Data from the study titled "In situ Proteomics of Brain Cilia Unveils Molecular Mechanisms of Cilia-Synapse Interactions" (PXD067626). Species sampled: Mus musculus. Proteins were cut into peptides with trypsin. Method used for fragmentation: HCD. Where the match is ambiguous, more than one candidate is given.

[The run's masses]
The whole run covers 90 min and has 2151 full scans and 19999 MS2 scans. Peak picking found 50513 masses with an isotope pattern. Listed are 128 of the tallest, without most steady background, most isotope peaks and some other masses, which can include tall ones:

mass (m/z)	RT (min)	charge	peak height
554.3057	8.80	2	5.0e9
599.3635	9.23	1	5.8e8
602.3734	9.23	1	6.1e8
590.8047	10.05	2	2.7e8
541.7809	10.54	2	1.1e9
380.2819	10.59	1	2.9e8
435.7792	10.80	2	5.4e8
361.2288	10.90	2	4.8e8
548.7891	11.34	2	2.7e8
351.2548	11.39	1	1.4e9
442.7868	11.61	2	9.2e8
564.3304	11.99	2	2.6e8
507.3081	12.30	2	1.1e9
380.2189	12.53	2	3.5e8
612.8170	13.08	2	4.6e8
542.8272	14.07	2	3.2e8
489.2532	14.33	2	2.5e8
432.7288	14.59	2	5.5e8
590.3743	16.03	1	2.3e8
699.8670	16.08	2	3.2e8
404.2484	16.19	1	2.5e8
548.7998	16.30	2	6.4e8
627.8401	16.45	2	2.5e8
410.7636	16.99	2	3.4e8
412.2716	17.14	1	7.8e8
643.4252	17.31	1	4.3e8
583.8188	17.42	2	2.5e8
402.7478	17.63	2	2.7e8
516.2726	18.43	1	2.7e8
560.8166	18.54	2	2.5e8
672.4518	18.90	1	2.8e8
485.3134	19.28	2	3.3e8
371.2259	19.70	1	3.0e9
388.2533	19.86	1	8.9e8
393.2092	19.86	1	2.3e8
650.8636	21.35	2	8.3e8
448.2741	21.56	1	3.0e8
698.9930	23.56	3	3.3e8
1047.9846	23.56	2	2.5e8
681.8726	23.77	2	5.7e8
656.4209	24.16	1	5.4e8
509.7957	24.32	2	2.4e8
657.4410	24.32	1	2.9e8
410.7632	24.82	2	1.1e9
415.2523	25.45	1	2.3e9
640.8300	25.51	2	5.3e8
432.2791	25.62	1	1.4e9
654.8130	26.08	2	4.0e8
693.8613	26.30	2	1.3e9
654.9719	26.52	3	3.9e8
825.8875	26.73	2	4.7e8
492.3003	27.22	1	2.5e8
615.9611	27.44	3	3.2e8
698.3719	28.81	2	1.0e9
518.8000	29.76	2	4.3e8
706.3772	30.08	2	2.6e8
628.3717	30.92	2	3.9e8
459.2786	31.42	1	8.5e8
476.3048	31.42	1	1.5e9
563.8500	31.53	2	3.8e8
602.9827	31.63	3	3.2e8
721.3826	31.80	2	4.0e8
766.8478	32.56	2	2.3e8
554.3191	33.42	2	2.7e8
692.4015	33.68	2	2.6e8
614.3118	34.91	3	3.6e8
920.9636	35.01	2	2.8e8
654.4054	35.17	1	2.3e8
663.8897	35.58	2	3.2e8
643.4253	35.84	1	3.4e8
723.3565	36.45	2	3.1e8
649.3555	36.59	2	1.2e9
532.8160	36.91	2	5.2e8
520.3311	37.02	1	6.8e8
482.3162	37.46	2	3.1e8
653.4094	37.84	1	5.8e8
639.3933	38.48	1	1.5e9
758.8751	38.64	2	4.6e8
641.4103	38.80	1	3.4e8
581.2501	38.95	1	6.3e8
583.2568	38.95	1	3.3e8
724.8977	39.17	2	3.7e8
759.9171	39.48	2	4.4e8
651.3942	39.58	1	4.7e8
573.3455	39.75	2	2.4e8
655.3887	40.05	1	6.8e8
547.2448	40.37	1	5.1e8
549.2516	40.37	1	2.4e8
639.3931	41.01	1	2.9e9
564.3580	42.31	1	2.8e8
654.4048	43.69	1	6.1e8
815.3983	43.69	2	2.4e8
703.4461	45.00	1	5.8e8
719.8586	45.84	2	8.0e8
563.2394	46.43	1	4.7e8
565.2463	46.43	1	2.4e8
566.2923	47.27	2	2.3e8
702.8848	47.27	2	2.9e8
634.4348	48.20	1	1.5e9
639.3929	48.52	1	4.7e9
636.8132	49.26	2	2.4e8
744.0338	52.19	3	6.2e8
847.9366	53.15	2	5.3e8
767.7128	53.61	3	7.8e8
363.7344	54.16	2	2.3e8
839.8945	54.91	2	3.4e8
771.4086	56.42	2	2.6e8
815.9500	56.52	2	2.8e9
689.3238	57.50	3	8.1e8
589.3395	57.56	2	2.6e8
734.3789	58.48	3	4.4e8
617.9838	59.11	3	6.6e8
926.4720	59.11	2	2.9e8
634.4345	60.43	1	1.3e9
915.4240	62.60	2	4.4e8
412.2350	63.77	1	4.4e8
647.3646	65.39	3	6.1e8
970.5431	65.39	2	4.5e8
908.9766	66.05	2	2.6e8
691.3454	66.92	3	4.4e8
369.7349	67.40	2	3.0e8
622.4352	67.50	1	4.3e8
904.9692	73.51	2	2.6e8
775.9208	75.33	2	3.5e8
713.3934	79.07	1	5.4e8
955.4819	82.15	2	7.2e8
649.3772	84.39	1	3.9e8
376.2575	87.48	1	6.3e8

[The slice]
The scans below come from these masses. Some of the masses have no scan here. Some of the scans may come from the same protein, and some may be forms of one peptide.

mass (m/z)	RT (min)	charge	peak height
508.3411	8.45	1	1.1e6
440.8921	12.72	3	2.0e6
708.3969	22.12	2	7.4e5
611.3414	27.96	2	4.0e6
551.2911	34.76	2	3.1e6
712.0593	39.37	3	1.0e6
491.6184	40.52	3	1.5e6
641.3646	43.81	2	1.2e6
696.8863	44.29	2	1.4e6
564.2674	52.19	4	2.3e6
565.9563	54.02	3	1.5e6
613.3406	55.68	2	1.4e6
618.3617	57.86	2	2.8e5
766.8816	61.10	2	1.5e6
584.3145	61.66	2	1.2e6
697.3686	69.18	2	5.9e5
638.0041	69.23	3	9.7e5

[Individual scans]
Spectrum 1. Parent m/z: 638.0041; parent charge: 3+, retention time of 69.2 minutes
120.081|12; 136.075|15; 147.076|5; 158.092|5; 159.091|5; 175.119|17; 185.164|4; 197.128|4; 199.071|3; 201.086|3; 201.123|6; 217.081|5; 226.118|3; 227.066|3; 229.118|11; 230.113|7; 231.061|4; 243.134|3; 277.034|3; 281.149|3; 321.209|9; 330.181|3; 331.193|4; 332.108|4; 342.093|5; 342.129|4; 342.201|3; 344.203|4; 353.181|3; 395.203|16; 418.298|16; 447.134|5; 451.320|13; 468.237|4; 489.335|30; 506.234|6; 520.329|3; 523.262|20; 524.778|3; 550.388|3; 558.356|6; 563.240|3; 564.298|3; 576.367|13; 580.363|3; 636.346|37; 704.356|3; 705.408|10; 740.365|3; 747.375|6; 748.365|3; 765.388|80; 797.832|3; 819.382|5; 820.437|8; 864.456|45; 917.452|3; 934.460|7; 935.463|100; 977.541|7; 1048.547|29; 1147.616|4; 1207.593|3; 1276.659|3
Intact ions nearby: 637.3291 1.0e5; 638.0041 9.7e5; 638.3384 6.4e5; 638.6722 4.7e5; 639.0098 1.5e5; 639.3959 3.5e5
Annotation: imm(Y) at 136.08; y(1)-NH3+ at 158.09; y(1)+ at 175.12; int SE-H2O at 199.07; int DL-CO at 201.12; int SE at 217.08; int DL at 229.12; int DD at 231.06; int EI at 243.13; int SED at 332.11; int LVE at 342.20; y(3)+ at 395.20; b(1)+ at 418.30; int SEDD at 447.13; b(2)+ at 489.34; y(4)-NH3+ at 506.23; y(4)+ at 523.26; b(3)-H2O+ at 558.36; b(3)+ at 576.37; y(5)+ at 636.35; b(4)+ at 705.41; y(6)-H2O+ at 747.38; y(6)-NH3+ at 748.37; y(6)+ at 765.39; b(5)+ at 820.44; y(7)+ at 864.46; b(6)-H2O+ at 917.45; b(6)+ at 935.46; y(8)+ at 977.54; b(7)+ at 1048.55; b(8)+ at 1147.62; y(10)+ at 1207.59; b(9)+ at 1276.66
Top candidate: [+304.2071]-IASEDDLVEIQGYR
Confidence in the match: confident, 99%

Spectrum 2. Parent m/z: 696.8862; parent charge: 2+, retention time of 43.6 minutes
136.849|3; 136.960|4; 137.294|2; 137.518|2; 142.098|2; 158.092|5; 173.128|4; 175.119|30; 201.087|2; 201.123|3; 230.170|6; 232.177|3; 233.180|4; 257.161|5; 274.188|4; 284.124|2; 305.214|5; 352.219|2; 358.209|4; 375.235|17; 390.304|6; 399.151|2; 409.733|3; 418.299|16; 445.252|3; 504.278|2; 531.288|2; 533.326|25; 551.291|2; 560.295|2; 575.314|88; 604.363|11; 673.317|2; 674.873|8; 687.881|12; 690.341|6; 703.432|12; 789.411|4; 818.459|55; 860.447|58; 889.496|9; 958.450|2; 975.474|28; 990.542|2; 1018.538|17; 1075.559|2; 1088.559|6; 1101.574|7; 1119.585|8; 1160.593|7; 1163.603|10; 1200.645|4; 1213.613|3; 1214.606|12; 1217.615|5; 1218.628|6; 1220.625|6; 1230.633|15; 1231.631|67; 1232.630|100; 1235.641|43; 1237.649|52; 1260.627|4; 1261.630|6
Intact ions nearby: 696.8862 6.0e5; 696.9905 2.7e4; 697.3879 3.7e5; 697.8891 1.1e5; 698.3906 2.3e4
Annotation: y(1)-NH3+ at 158.09; int TV-CO at 173.13; y(1)+ at 175.12; int AE at 201.09; int TV at 201.12; y(2)-NH3+ at 257.16; y(2)+ at 274.19; intact tag at 305.21; y(3)-NH3+ at 358.21; y(3)+ at 375.24; a(1)+ at 390.30; b(1)+ at 418.30; y(4)+ at 504.28; b(2)+ at 533.33; y(5)+ at 575.31; b(3)+ at 604.36; y(6)-NH3+ at 673.32; precursor-H2O++ at 687.88; y(6)+ at 690.34; b(4)+ at 703.43; y(7)+ at 789.41; b(5)+ at 818.46; y(8)+ at 860.45; b(6)+ at 889.50; y(9)-NH3+ at 958.45; y(9)+ at 975.47; a(7)+ at 990.54; b(7)+ at 1018.54; b(8)-H2O+ at 1101.57; b(8)+ at 1119.59; b(9)-H2O+ at 1200.65
Top candidate: [+304.2071]-IDAVDAETVR
Confidence in the match: confident, 99%

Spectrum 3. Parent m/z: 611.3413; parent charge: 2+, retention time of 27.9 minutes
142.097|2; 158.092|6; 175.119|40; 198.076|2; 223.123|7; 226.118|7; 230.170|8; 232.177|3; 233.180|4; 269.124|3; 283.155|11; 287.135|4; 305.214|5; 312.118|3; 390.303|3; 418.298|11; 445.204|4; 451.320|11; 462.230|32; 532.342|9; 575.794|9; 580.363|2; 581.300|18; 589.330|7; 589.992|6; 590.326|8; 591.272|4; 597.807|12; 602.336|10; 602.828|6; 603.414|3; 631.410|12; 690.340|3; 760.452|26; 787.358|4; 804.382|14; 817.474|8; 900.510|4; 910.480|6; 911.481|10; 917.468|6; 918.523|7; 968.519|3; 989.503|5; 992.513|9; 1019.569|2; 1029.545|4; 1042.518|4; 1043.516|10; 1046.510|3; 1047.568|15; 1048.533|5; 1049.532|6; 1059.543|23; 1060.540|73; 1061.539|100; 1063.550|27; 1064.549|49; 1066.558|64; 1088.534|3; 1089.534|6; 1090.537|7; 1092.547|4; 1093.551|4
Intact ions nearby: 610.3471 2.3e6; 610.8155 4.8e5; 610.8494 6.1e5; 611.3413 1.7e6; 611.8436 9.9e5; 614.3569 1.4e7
Annotation: y(1)-NH3+ at 158.09; y(1)+ at 175.12; y(2)-NH3+ at 287.14; intact tag at 305.21; a(1)+ at 390.30; b(1)+ at 418.30; y(4)-NH3+ at 445.20; y(4)+ at 462.23; b(2)+ at 532.34; y(5)+ at 591.27; precursor-H2O++ at 602.34; precursor-NH3++ at 602.83; a(3)+ at 603.41; b(3)+ at 631.41; y(6)+ at 690.34; b(4)+ at 760.45; y(7)-NH3+ at 787.36; y(7)+ at 804.38; b(5)+ at 817.47; b(6)-H2O+ at 900.51; b(6)+ at 918.52; a(7)+ at 1019.57; b(7)-H2O+ at 1029.55; b(7)+ at 1047.57
Top candidate: [+304.2071]-LNVEGTER
Confidence in the match: confident, 99%

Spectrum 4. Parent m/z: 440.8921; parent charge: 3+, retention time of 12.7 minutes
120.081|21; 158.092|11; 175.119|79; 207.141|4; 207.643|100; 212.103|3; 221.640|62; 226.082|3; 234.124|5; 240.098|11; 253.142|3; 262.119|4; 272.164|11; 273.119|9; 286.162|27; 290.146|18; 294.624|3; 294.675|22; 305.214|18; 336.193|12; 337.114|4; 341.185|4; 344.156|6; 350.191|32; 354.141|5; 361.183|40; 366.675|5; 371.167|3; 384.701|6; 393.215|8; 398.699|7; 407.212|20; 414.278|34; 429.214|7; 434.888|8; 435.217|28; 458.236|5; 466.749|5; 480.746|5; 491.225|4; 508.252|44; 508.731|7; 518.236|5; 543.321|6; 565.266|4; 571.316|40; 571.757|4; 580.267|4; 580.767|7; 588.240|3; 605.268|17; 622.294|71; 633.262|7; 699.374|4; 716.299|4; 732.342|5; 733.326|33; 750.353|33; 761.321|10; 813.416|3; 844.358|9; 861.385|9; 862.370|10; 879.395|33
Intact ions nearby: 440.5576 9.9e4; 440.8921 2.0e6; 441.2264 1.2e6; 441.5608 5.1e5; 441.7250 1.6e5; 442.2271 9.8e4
Annotation: imm(F) at 120.08; y(1)-NH3+ at 158.09; y(1)+ at 175.12; b(1)++ at 221.64; int NF-CO at 234.12; int NF at 262.12; y(2)-NH3+ at 273.12; b(2)++ at 286.16; y(2)+ at 290.15; intact tag at 305.21; b(3)-H2O++ at 341.19; y(3)-NH3+ at 344.16; b(3)++ at 350.19; y(3)+ at 361.18; y(6)-H2O++ at 366.68; b(4)-NH3++ at 398.70; b(4)++ at 407.21; a(1)+ at 414.28; precursor-H2O+++ at 434.89; precursor-NH3+++ at 435.22; b(5)++ at 480.75; y(4)-NH3+ at 491.23; y(4)+ at 508.25; a(2)+ at 543.32; b(7)-NH3++ at 565.27; b(2)+ at 571.32; y(5)-NH3+ at 605.27; y(5)+ at 622.29; b(3)+ at 699.37; y(6)-H2O+ at 732.34; y(6)-NH3+ at 733.33; y(6)+ at 750.35; b(4)+ at 813.42; y(7)-H2O+ at 861.39; y(7)-NH3+ at 862.37; y(7)+ at 879.40
Top candidate: [+304.2071]-HEQNFADR
Confidence in the match: confident, 99%

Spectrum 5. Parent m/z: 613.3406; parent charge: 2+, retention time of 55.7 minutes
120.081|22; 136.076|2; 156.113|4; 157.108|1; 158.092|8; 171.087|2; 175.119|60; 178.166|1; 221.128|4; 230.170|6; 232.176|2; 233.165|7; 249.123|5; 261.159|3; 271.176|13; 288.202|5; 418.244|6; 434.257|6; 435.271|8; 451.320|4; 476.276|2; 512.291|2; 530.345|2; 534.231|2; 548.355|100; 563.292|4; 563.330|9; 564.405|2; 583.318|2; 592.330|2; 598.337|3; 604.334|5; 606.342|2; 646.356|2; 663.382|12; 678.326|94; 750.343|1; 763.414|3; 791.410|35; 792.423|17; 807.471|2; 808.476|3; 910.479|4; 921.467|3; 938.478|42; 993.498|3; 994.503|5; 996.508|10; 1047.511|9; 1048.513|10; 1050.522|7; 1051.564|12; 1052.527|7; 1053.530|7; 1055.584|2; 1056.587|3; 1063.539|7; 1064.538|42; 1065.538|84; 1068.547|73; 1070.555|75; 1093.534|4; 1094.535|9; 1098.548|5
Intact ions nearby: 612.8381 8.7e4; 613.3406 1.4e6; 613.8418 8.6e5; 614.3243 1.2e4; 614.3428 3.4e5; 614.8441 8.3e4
Annotation: imm(F) at 120.08; y(1)-H2O+ at 157.11; y(1)-NH3+ at 158.09; y(1)+ at 175.12; int IF-CO at 233.17; int IF at 261.16; y(2)-NH3+ at 271.18; y(2)+ at 288.20; y(3)-NH3+ at 418.24; b(1)+ at 434.26; y(3)+ at 435.27; y(4)-H2O+ at 530.35; y(4)+ at 548.36; precursor-H2O++ at 604.33; y(5)-NH3+ at 646.36; y(5)+ at 663.38; b(3)+ at 678.33; a(4)+ at 763.41; b(4)+ at 791.41; y(6)+ at 792.42; a(5)+ at 910.48; b(5)+ at 938.48; b(6)+ at 1051.56
Top candidate: [+304.2071]-EEDIFIR
Confidence in the match: possible, 50%
Runners-up: [+304.2071]-EEDLFLR (possible, 50%)

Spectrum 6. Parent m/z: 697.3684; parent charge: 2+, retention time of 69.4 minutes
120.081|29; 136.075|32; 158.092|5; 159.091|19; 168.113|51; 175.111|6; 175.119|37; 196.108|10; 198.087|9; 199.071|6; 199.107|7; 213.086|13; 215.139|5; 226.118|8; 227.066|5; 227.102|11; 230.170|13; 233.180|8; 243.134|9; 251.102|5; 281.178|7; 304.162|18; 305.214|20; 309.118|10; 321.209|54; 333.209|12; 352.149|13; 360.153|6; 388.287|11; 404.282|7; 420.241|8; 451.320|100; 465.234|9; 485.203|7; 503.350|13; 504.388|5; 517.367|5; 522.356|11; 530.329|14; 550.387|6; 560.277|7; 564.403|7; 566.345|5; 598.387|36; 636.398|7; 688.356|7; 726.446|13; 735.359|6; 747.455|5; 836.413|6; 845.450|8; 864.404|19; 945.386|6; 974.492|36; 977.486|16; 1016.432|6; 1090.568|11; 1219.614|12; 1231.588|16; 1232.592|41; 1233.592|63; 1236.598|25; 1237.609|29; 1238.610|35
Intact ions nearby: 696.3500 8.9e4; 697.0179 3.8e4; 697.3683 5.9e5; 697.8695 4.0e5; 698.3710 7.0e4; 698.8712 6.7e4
Annotation: y(1)-NH3+ at 158.09; imm(W) at 159.09; y(1)+ at 175.12; y(2)+ at 304.16; intact tag at 305.21; b(1)+ at 420.24; y(4)+ at 530.33; precursor-H2O++ at 688.36; b(3)+ at 735.36; a(4)+ at 836.41; y(6)+ at 845.45; b(4)+ at 864.40; y(7)+ at 974.49; b(5)+ at 977.49; b(6)+ at 1090.57; b(7)+ at 1219.61
Top candidate: [+304.2071]-DEWELLER
Confidence in the match: confident, 99%

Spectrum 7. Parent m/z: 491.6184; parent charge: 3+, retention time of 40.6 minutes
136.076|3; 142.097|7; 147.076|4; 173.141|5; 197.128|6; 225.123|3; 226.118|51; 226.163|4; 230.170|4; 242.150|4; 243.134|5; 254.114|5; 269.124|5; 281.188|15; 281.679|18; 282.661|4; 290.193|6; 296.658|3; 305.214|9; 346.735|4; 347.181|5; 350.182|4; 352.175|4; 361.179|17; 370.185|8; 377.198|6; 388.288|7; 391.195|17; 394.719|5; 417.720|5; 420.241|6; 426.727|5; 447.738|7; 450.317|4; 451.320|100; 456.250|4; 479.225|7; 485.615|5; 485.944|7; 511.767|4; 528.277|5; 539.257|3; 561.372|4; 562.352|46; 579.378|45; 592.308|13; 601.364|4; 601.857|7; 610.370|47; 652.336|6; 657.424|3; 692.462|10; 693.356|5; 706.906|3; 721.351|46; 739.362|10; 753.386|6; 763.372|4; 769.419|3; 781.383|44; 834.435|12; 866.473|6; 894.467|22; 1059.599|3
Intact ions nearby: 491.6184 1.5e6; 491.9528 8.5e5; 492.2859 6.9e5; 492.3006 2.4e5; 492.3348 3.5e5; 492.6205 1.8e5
Annotation: y(1)++ at 226.16; int IQ at 242.15; y(2)-NH3++ at 281.68; y(2)++ at 290.19; intact tag at 305.21; y(3)++ at 346.74; y(1)+ at 451.32; precursor-H2O+++ at 485.62; precursor-NH3+++ at 485.94; y(2)-H2O+ at 561.37; y(2)-NH3+ at 562.35; y(2)+ at 579.38; y(3)+ at 692.46; a(5)+ at 753.39; b(5)-H2O+ at 763.37; b(5)+ at 781.38; a(6)+ at 866.47; b(6)+ at 894.47
Top candidate: [+304.2071]-SAC[+57.0215]SAIQK[+304.2071]
Confidence in the match: likely, 75%
Runners-up: another sequence or form (unlikely, 25%)

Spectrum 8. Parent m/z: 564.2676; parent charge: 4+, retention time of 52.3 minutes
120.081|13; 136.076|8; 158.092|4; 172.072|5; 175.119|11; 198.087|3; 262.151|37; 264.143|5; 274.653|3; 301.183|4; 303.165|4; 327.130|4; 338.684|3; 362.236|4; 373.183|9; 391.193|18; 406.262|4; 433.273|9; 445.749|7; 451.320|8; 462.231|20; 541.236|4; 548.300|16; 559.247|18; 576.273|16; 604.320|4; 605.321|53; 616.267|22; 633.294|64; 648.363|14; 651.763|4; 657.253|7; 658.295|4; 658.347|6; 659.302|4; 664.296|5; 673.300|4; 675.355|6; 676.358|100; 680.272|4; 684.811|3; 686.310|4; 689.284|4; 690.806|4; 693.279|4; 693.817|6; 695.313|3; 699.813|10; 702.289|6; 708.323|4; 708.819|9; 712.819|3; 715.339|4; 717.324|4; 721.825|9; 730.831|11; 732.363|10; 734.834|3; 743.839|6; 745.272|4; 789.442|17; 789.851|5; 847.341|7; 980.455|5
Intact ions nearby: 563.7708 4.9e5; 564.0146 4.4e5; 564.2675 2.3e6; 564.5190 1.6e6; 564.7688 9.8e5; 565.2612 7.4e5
Annotation: y(1)-NH3+ at 158.09; y(1)+ at 175.12; y(2)+ at 262.15; b(3)+ at 548.30; b(4)+ at 605.32; a(5)+ at 648.36; b(5)-H2O+ at 658.35; b(5)+ at 676.36; y(8)-NH3+ at 715.34; y(8)+ at 732.36; y(17)++ at 789.85
Top candidate: [+304.2071]-ADGGAASQDESSAAAAAAADSR
Confidence in the match: probable, 90%

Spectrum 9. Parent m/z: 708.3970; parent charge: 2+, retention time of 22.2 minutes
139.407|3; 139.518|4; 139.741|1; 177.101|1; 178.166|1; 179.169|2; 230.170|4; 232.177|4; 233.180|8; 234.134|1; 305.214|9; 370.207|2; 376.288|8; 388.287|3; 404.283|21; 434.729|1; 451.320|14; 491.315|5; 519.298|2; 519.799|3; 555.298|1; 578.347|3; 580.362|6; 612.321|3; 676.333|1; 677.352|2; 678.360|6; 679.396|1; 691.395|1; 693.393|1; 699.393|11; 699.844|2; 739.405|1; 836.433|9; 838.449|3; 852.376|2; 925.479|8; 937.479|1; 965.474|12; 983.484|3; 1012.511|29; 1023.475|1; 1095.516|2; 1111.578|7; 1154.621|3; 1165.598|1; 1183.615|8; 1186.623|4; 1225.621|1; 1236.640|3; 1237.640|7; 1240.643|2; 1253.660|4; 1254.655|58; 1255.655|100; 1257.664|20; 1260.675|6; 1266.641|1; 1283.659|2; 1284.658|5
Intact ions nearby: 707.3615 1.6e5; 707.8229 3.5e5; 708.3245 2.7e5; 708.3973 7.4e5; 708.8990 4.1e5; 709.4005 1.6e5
Annotation: intact tag at 305.21; a(1)+ at 376.29; b(1)+ at 404.28; y(1)+ at 451.32; b(2)+ at 491.32; b(3)+ at 578.35; y(2)+ at 580.36; y(3)-H2O+ at 691.40; precursor-H2O++ at 699.39; b(5)+ at 836.43; y(4)+ at 838.45; y(5)+ at 925.48; a(6)+ at 937.48; b(6)+ at 965.47; y(6)+ at 1012.51
Top candidate: [+304.2071]-VSSEEEK[+304.2071]
Confidence in the match: probable, 95%

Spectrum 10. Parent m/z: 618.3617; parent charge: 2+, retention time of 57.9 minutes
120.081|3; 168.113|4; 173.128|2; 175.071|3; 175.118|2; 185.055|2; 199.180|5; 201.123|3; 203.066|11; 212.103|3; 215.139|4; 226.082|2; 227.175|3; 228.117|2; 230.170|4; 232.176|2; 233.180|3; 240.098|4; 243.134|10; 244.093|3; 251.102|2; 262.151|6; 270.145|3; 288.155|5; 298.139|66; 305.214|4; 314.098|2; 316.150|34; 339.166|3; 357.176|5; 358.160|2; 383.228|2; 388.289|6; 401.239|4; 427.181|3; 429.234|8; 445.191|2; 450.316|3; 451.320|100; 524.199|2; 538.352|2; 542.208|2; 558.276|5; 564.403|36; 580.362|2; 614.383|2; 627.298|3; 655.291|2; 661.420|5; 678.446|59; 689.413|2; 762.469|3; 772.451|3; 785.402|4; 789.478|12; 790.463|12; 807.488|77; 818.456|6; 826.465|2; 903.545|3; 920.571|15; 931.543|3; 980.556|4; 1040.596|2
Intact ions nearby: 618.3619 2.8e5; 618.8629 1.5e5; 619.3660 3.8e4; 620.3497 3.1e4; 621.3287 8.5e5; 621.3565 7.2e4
Annotation: int SL-CO at 173.13; a(2)+ at 175.07; b(2)-H2O+ at 185.06; int LI-CO at 199.18; int SL at 201.12; b(2)+ at 203.07; int IE-CO at 215.14; int EN-H2O at 226.08; int LI at 227.18; int IE at 243.13; int EN at 244.09; a(3)+ at 288.16; b(3)-H2O+ at 298.14; intact tag at 305.21; b(3)+ at 316.15; int IEN-H2O at 339.17; int IEN at 357.18; a(4)+ at 401.24; b(4)+ at 429.23; y(1)+ at 451.32; b(5)+ at 558.28; y(2)+ at 564.40; b(6)-NH3+ at 655.29; y(3)-NH3+ at 661.42; y(3)+ at 678.45; b(7)+ at 785.40; y(4)-H2O+ at 789.48; y(4)-NH3+ at 790.46; y(4)+ at 807.49; y(5)-NH3+ at 903.55; y(5)+ at 920.57
Top candidate: DSLIENLK[+304.2071]
Confidence in the match: confident, 99%

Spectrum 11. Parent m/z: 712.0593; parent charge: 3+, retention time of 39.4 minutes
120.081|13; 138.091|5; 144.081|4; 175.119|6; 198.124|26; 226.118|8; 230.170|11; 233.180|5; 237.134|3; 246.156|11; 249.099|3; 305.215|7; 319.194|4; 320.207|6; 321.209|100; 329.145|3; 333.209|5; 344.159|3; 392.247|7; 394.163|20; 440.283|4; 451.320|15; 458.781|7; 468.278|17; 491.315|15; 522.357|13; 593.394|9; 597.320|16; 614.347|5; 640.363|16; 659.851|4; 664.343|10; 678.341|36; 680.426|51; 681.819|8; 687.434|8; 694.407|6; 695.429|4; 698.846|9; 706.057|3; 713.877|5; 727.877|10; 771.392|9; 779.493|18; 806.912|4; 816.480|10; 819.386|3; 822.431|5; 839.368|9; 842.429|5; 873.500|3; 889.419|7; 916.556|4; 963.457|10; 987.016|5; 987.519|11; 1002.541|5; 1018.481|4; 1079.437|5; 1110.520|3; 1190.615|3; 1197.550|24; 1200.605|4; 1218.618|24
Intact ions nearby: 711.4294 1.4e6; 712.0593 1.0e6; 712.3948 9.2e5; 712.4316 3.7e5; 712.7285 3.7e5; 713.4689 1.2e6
Annotation: intact tag at 305.22; b(1)+ at 392.25; y(1)+ at 451.32; y(6)++ at 458.78; b(2)+ at 491.32; y(2)+ at 522.36; y(3)+ at 593.39; y(10)++ at 659.85; b(10)++ at 678.34; y(4)+ at 680.43; b(4)+ at 687.43; precursor-H2O+++ at 706.06; b(11)++ at 727.88; b(12)++ at 771.39; y(5)+ at 779.49; b(13)++ at 806.91; b(5)+ at 816.48; y(13)++ at 822.43; b(14)++ at 842.43; b(6)+ at 873.50; y(6)+ at 916.56; b(7)+ at 1002.54; a(9)+ at 1190.62; b(9)-H2O+ at 1200.61; b(9)+ at 1218.62
Top candidate: [+304.2071]-SVPVEGESEHVSAAK[+304.2071]
Confidence in the match: confident, 99%

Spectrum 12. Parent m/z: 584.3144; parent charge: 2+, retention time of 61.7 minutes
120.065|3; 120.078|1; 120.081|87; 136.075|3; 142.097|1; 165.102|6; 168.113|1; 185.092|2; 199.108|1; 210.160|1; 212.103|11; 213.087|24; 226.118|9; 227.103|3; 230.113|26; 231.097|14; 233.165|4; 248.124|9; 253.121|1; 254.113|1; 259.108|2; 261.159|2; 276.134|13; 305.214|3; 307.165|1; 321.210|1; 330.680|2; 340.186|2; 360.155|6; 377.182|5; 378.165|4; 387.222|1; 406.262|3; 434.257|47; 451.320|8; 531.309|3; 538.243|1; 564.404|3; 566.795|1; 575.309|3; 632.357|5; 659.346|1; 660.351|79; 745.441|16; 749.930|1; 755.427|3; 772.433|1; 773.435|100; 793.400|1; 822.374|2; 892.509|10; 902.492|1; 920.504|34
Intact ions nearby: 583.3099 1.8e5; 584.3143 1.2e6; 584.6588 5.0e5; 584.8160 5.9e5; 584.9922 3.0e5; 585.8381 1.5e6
Annotation: y(1)+ at 120.07; imm(F) at 120.08; int PE-CO at 199.11; int PE at 227.10; y(2)-H2O+ at 230.11; y(2)-NH3+ at 231.10; int LF-CO at 233.17; y(2)+ at 248.12; int LF at 261.16; int FQ at 276.13; intact tag at 305.21; int PEL at 340.19; y(3)-H2O+ at 377.18; y(3)-NH3+ at 378.17; a(1)+ at 406.26; b(1)+ at 434.26; b(2)+ at 531.31; precursor-H2O++ at 575.31; a(3)+ at 632.36; b(3)+ at 660.35; a(4)+ at 745.44; b(4)-H2O+ at 755.43; b(4)+ at 773.44; a(5)+ at 892.51; b(5)-H2O+ at 902.49; b(5)+ at 920.50
Top candidate: [+304.2071]-EPELFQT
Confidence in the match: confident, 99%

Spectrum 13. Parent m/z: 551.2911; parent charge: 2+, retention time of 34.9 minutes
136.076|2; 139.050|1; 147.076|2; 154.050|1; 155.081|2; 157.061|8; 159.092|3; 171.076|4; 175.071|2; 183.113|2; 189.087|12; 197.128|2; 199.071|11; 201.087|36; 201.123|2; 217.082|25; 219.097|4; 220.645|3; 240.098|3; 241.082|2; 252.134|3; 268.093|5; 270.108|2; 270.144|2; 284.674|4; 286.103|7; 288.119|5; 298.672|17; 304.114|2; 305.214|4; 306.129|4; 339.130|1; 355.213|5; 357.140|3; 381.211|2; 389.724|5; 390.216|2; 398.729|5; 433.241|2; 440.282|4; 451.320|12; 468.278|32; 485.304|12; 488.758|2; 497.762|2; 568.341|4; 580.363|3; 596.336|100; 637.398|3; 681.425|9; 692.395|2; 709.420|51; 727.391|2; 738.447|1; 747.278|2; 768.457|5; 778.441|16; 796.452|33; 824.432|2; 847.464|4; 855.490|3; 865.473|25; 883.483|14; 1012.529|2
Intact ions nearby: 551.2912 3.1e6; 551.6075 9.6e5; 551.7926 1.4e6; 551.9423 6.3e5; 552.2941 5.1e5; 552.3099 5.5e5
Annotation: imm(Y) at 136.08; int SS-CO at 147.08; int SS-H2O at 157.06; int SS at 175.07; int LS-H2O at 183.11; int SE-CO at 189.09; int SE-H2O at 199.07; y(2)-H2O+ at 201.09; int LS at 201.12; int SE at 217.08; y(2)+ at 219.10; int SSE-H2O at 286.10; y(3)-H2O+ at 288.12; int SSE at 304.11; intact tag at 305.21; y(3)+ at 306.13; a(1)+ at 440.28; b(1)+ at 468.28; a(2)+ at 568.34; b(2)+ at 596.34; a(3)+ at 681.43; b(3)-NH3+ at 692.40; b(3)+ at 709.42; a(4)+ at 768.46; b(4)-H2O+ at 778.44; b(4)+ at 796.45; a(5)+ at 855.49; b(5)-H2O+ at 865.47; b(5)+ at 883.48; b(6)+ at 1012.53
Top candidate: [+304.2071]-YQLSSEA
Confidence in the match: confident, 99%

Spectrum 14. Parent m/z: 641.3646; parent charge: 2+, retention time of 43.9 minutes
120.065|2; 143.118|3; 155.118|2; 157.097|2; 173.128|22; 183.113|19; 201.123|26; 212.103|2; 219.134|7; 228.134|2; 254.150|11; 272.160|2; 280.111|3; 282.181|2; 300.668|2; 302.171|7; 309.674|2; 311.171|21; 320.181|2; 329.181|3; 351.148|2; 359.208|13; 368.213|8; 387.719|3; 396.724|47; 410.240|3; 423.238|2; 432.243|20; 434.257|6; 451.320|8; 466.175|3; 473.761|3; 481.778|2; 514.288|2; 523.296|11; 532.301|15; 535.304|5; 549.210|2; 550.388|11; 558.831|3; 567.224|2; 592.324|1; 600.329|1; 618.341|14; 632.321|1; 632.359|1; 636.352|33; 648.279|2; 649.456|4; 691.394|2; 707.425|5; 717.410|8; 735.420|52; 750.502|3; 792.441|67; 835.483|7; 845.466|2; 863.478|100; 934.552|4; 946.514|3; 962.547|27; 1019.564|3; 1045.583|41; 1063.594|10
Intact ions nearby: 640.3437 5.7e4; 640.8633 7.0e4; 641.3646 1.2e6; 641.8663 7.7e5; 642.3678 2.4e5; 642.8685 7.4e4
Annotation: y(1)+ at 120.07; int VG at 157.10; y(2)-H2O+ at 201.12; y(2)+ at 219.13; int VGA at 228.13; int AVT-H2O at 254.15; int AVT at 272.16; y(3)-H2O+ at 302.17; y(3)+ at 320.18; int TVGA at 329.18; b(1)+ at 434.26; b(2)+ at 535.30; b(3)-H2O+ at 618.34; precursor-H2O++ at 632.36; b(3)+ at 636.35; a(4)+ at 707.43; b(4)-H2O+ at 717.41; b(4)+ at 735.42; b(5)+ at 792.44; a(6)+ at 835.48; b(6)-H2O+ at 845.47; b(6)+ at 863.48; a(7)+ at 934.55; b(7)+ at 962.55; b(8)-H2O+ at 1045.58; b(8)+ at 1063.59
Top candidate: [+304.2071]-ETTVGAVTVT
Confidence in the match: confident, 99%

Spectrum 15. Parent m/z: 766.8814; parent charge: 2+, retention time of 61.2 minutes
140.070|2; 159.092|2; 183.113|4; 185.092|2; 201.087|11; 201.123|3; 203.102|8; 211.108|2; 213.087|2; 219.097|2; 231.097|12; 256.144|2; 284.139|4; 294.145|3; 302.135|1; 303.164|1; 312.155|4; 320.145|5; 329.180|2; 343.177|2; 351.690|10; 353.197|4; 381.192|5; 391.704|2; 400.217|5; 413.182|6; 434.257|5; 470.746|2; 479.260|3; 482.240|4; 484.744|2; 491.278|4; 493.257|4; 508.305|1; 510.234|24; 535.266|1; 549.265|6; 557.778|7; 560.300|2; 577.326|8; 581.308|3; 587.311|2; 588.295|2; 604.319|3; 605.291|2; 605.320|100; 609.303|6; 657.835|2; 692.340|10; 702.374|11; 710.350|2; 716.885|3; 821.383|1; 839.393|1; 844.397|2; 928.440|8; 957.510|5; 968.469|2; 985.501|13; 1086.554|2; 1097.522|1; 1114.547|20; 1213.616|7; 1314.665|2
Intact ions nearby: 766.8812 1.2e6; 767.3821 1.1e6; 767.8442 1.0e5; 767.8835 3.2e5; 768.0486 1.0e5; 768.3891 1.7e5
Annotation: imm(W) at 159.09; int VT-H2O at 183.11; y(2)-H2O+ at 201.09; int VT at 201.12; int TE-CO at 203.10; int TE-H2O at 213.09; y(2)+ at 219.10; int TE at 231.10; int PW-CO at 256.14; int PW at 284.14; y(3)-H2O+ at 302.14; y(3)+ at 320.15; int PPW at 381.19; int PWE at 413.18; b(1)+ at 434.26; b(2)+ at 491.28; int PPWE at 510.23; a(3)+ at 577.33; b(3)-H2O+ at 587.31; b(3)-NH3+ at 588.30; b(3)+ at 605.32; int PPWEV at 609.30; b(4)+ at 702.37; int PPWEVT at 710.35; y(8)+ at 928.44; a(6)+ at 957.51; b(6)+ at 985.50; a(7)+ at 1086.55; b(7)-NH3+ at 1097.52; b(7)+ at 1114.55; b(8)+ at 1213.62; b(9)+ at 1314.67
Top candidate: [+304.2071]-EGNPPWEVTEA
Confidence in the match: confident, 99%

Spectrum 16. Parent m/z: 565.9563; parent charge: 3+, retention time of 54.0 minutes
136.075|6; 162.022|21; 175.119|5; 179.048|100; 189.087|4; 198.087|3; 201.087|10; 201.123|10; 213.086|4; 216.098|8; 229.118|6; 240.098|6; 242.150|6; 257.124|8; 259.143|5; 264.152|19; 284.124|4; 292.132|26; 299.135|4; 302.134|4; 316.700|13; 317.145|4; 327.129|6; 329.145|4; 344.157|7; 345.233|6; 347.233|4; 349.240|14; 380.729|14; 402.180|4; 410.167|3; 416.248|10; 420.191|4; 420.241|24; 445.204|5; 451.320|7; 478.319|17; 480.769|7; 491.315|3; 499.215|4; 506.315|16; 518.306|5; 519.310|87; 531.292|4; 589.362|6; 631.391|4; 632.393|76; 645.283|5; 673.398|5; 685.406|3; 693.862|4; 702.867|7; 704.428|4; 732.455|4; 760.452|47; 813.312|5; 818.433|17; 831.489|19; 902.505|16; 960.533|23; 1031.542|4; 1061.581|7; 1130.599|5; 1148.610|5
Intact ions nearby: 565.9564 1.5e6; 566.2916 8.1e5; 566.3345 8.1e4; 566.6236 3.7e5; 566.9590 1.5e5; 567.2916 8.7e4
Annotation: y(1)+ at 179.05; int TS at 189.09; int SQ-H2O at 198.09; int AE at 201.09; int SQ at 216.10; int LQ at 242.15; int QQ at 257.12; int AET-H2O at 284.12; y(2)+ at 292.13; int TSQ-H2O at 299.14; int AET at 302.13; int TSQ at 317.15; int QAE at 329.15; int SQQ at 344.16; y(3)-H2O+ at 402.18; y(3)+ at 420.19; b(1)+ at 420.24; int TSQQ at 445.20; a(2)+ at 491.32; b(2)+ at 519.31; b(3)+ at 632.39; a(4)+ at 732.46; b(4)+ at 760.45; b(5)+ at 831.49; b(6)+ at 960.53; b(7)+ at 1061.58; b(8)-H2O+ at 1130.60; b(8)+ at 1148.61
Top candidate: [+304.2071]-DVLQAETSQQLC[+57.0215]
Confidence in the match: confident, 99%

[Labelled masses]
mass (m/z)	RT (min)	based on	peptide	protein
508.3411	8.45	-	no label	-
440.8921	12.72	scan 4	[+304.2071]-HEQNFADR	Cul9
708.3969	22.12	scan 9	[+304.2071]-VSSEEEK[+304.2071]	Cul9 (or a close relative)
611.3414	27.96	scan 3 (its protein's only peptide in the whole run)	[+304.2071]-LNVEGTER	Adam11 (rests on one peptide)
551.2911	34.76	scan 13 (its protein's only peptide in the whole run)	[+304.2071]-YQLSSEA	Vps45 (rests on one peptide)
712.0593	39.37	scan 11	[+304.2071]-SVPVEGESEHVSAAK[+304.2071]	Uso1
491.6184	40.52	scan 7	[+304.2071]-SAC[+57.0215]SAIQK[+304.2071] (uncertain)	Vwa5a, if the peptide is right
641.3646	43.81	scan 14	[+304.2071]-ETTVGAVTVT	Tnpo3
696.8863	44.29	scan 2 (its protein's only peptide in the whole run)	[+304.2071]-IDAVDAETVR	Pmpcb (rests on one peptide)
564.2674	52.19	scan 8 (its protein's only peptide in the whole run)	[+304.2071]-ADGGAASQDESSAAAAAAADSR	Pou2f1 (rests on one peptide)
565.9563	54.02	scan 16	[+304.2071]-DVLQAETSQQLC[+57.0215]	Snx6
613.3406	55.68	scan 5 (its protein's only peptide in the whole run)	[+304.2071]-EEDIFIR (I or L uncertain)	Lca5 (or a close relative) (rests on one peptide)
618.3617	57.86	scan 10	DSLIENLK[+304.2071]	Uso1
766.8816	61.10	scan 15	[+304.2071]-EGNPPWEVTEA	Tnpo3
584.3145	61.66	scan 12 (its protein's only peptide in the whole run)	[+304.2071]-EPELFQT	Ehd1 (rests on one peptide)
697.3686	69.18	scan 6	[+304.2071]-DEWELLER	a variant or close relative of Vwa5a
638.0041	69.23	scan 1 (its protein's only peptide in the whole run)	[+304.2071]-IASEDDLVEIQGYR	Mfn1 (rests on one peptide)

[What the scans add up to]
- Scans 4 and 9: 2 peptides of Cullin-9 (Cul9, Q80TT8). These scans cover residues 53-59 and 1351-1358 of its 2530 residues. 1 of the peptides could also come from a close relative.
- Scans 10 and 11: 2 peptides of General vesicular transport factor p115 (Uso1, Q9Z1Z0). These scans cover residues 757-764 and 828-842 of its 959 residues.
- Scans 14 and 15: 2 peptides of Transportin-3 (Tnpo3, Q6P2B1). These scans cover residues 429-439 and 882-891 of its 923 residues.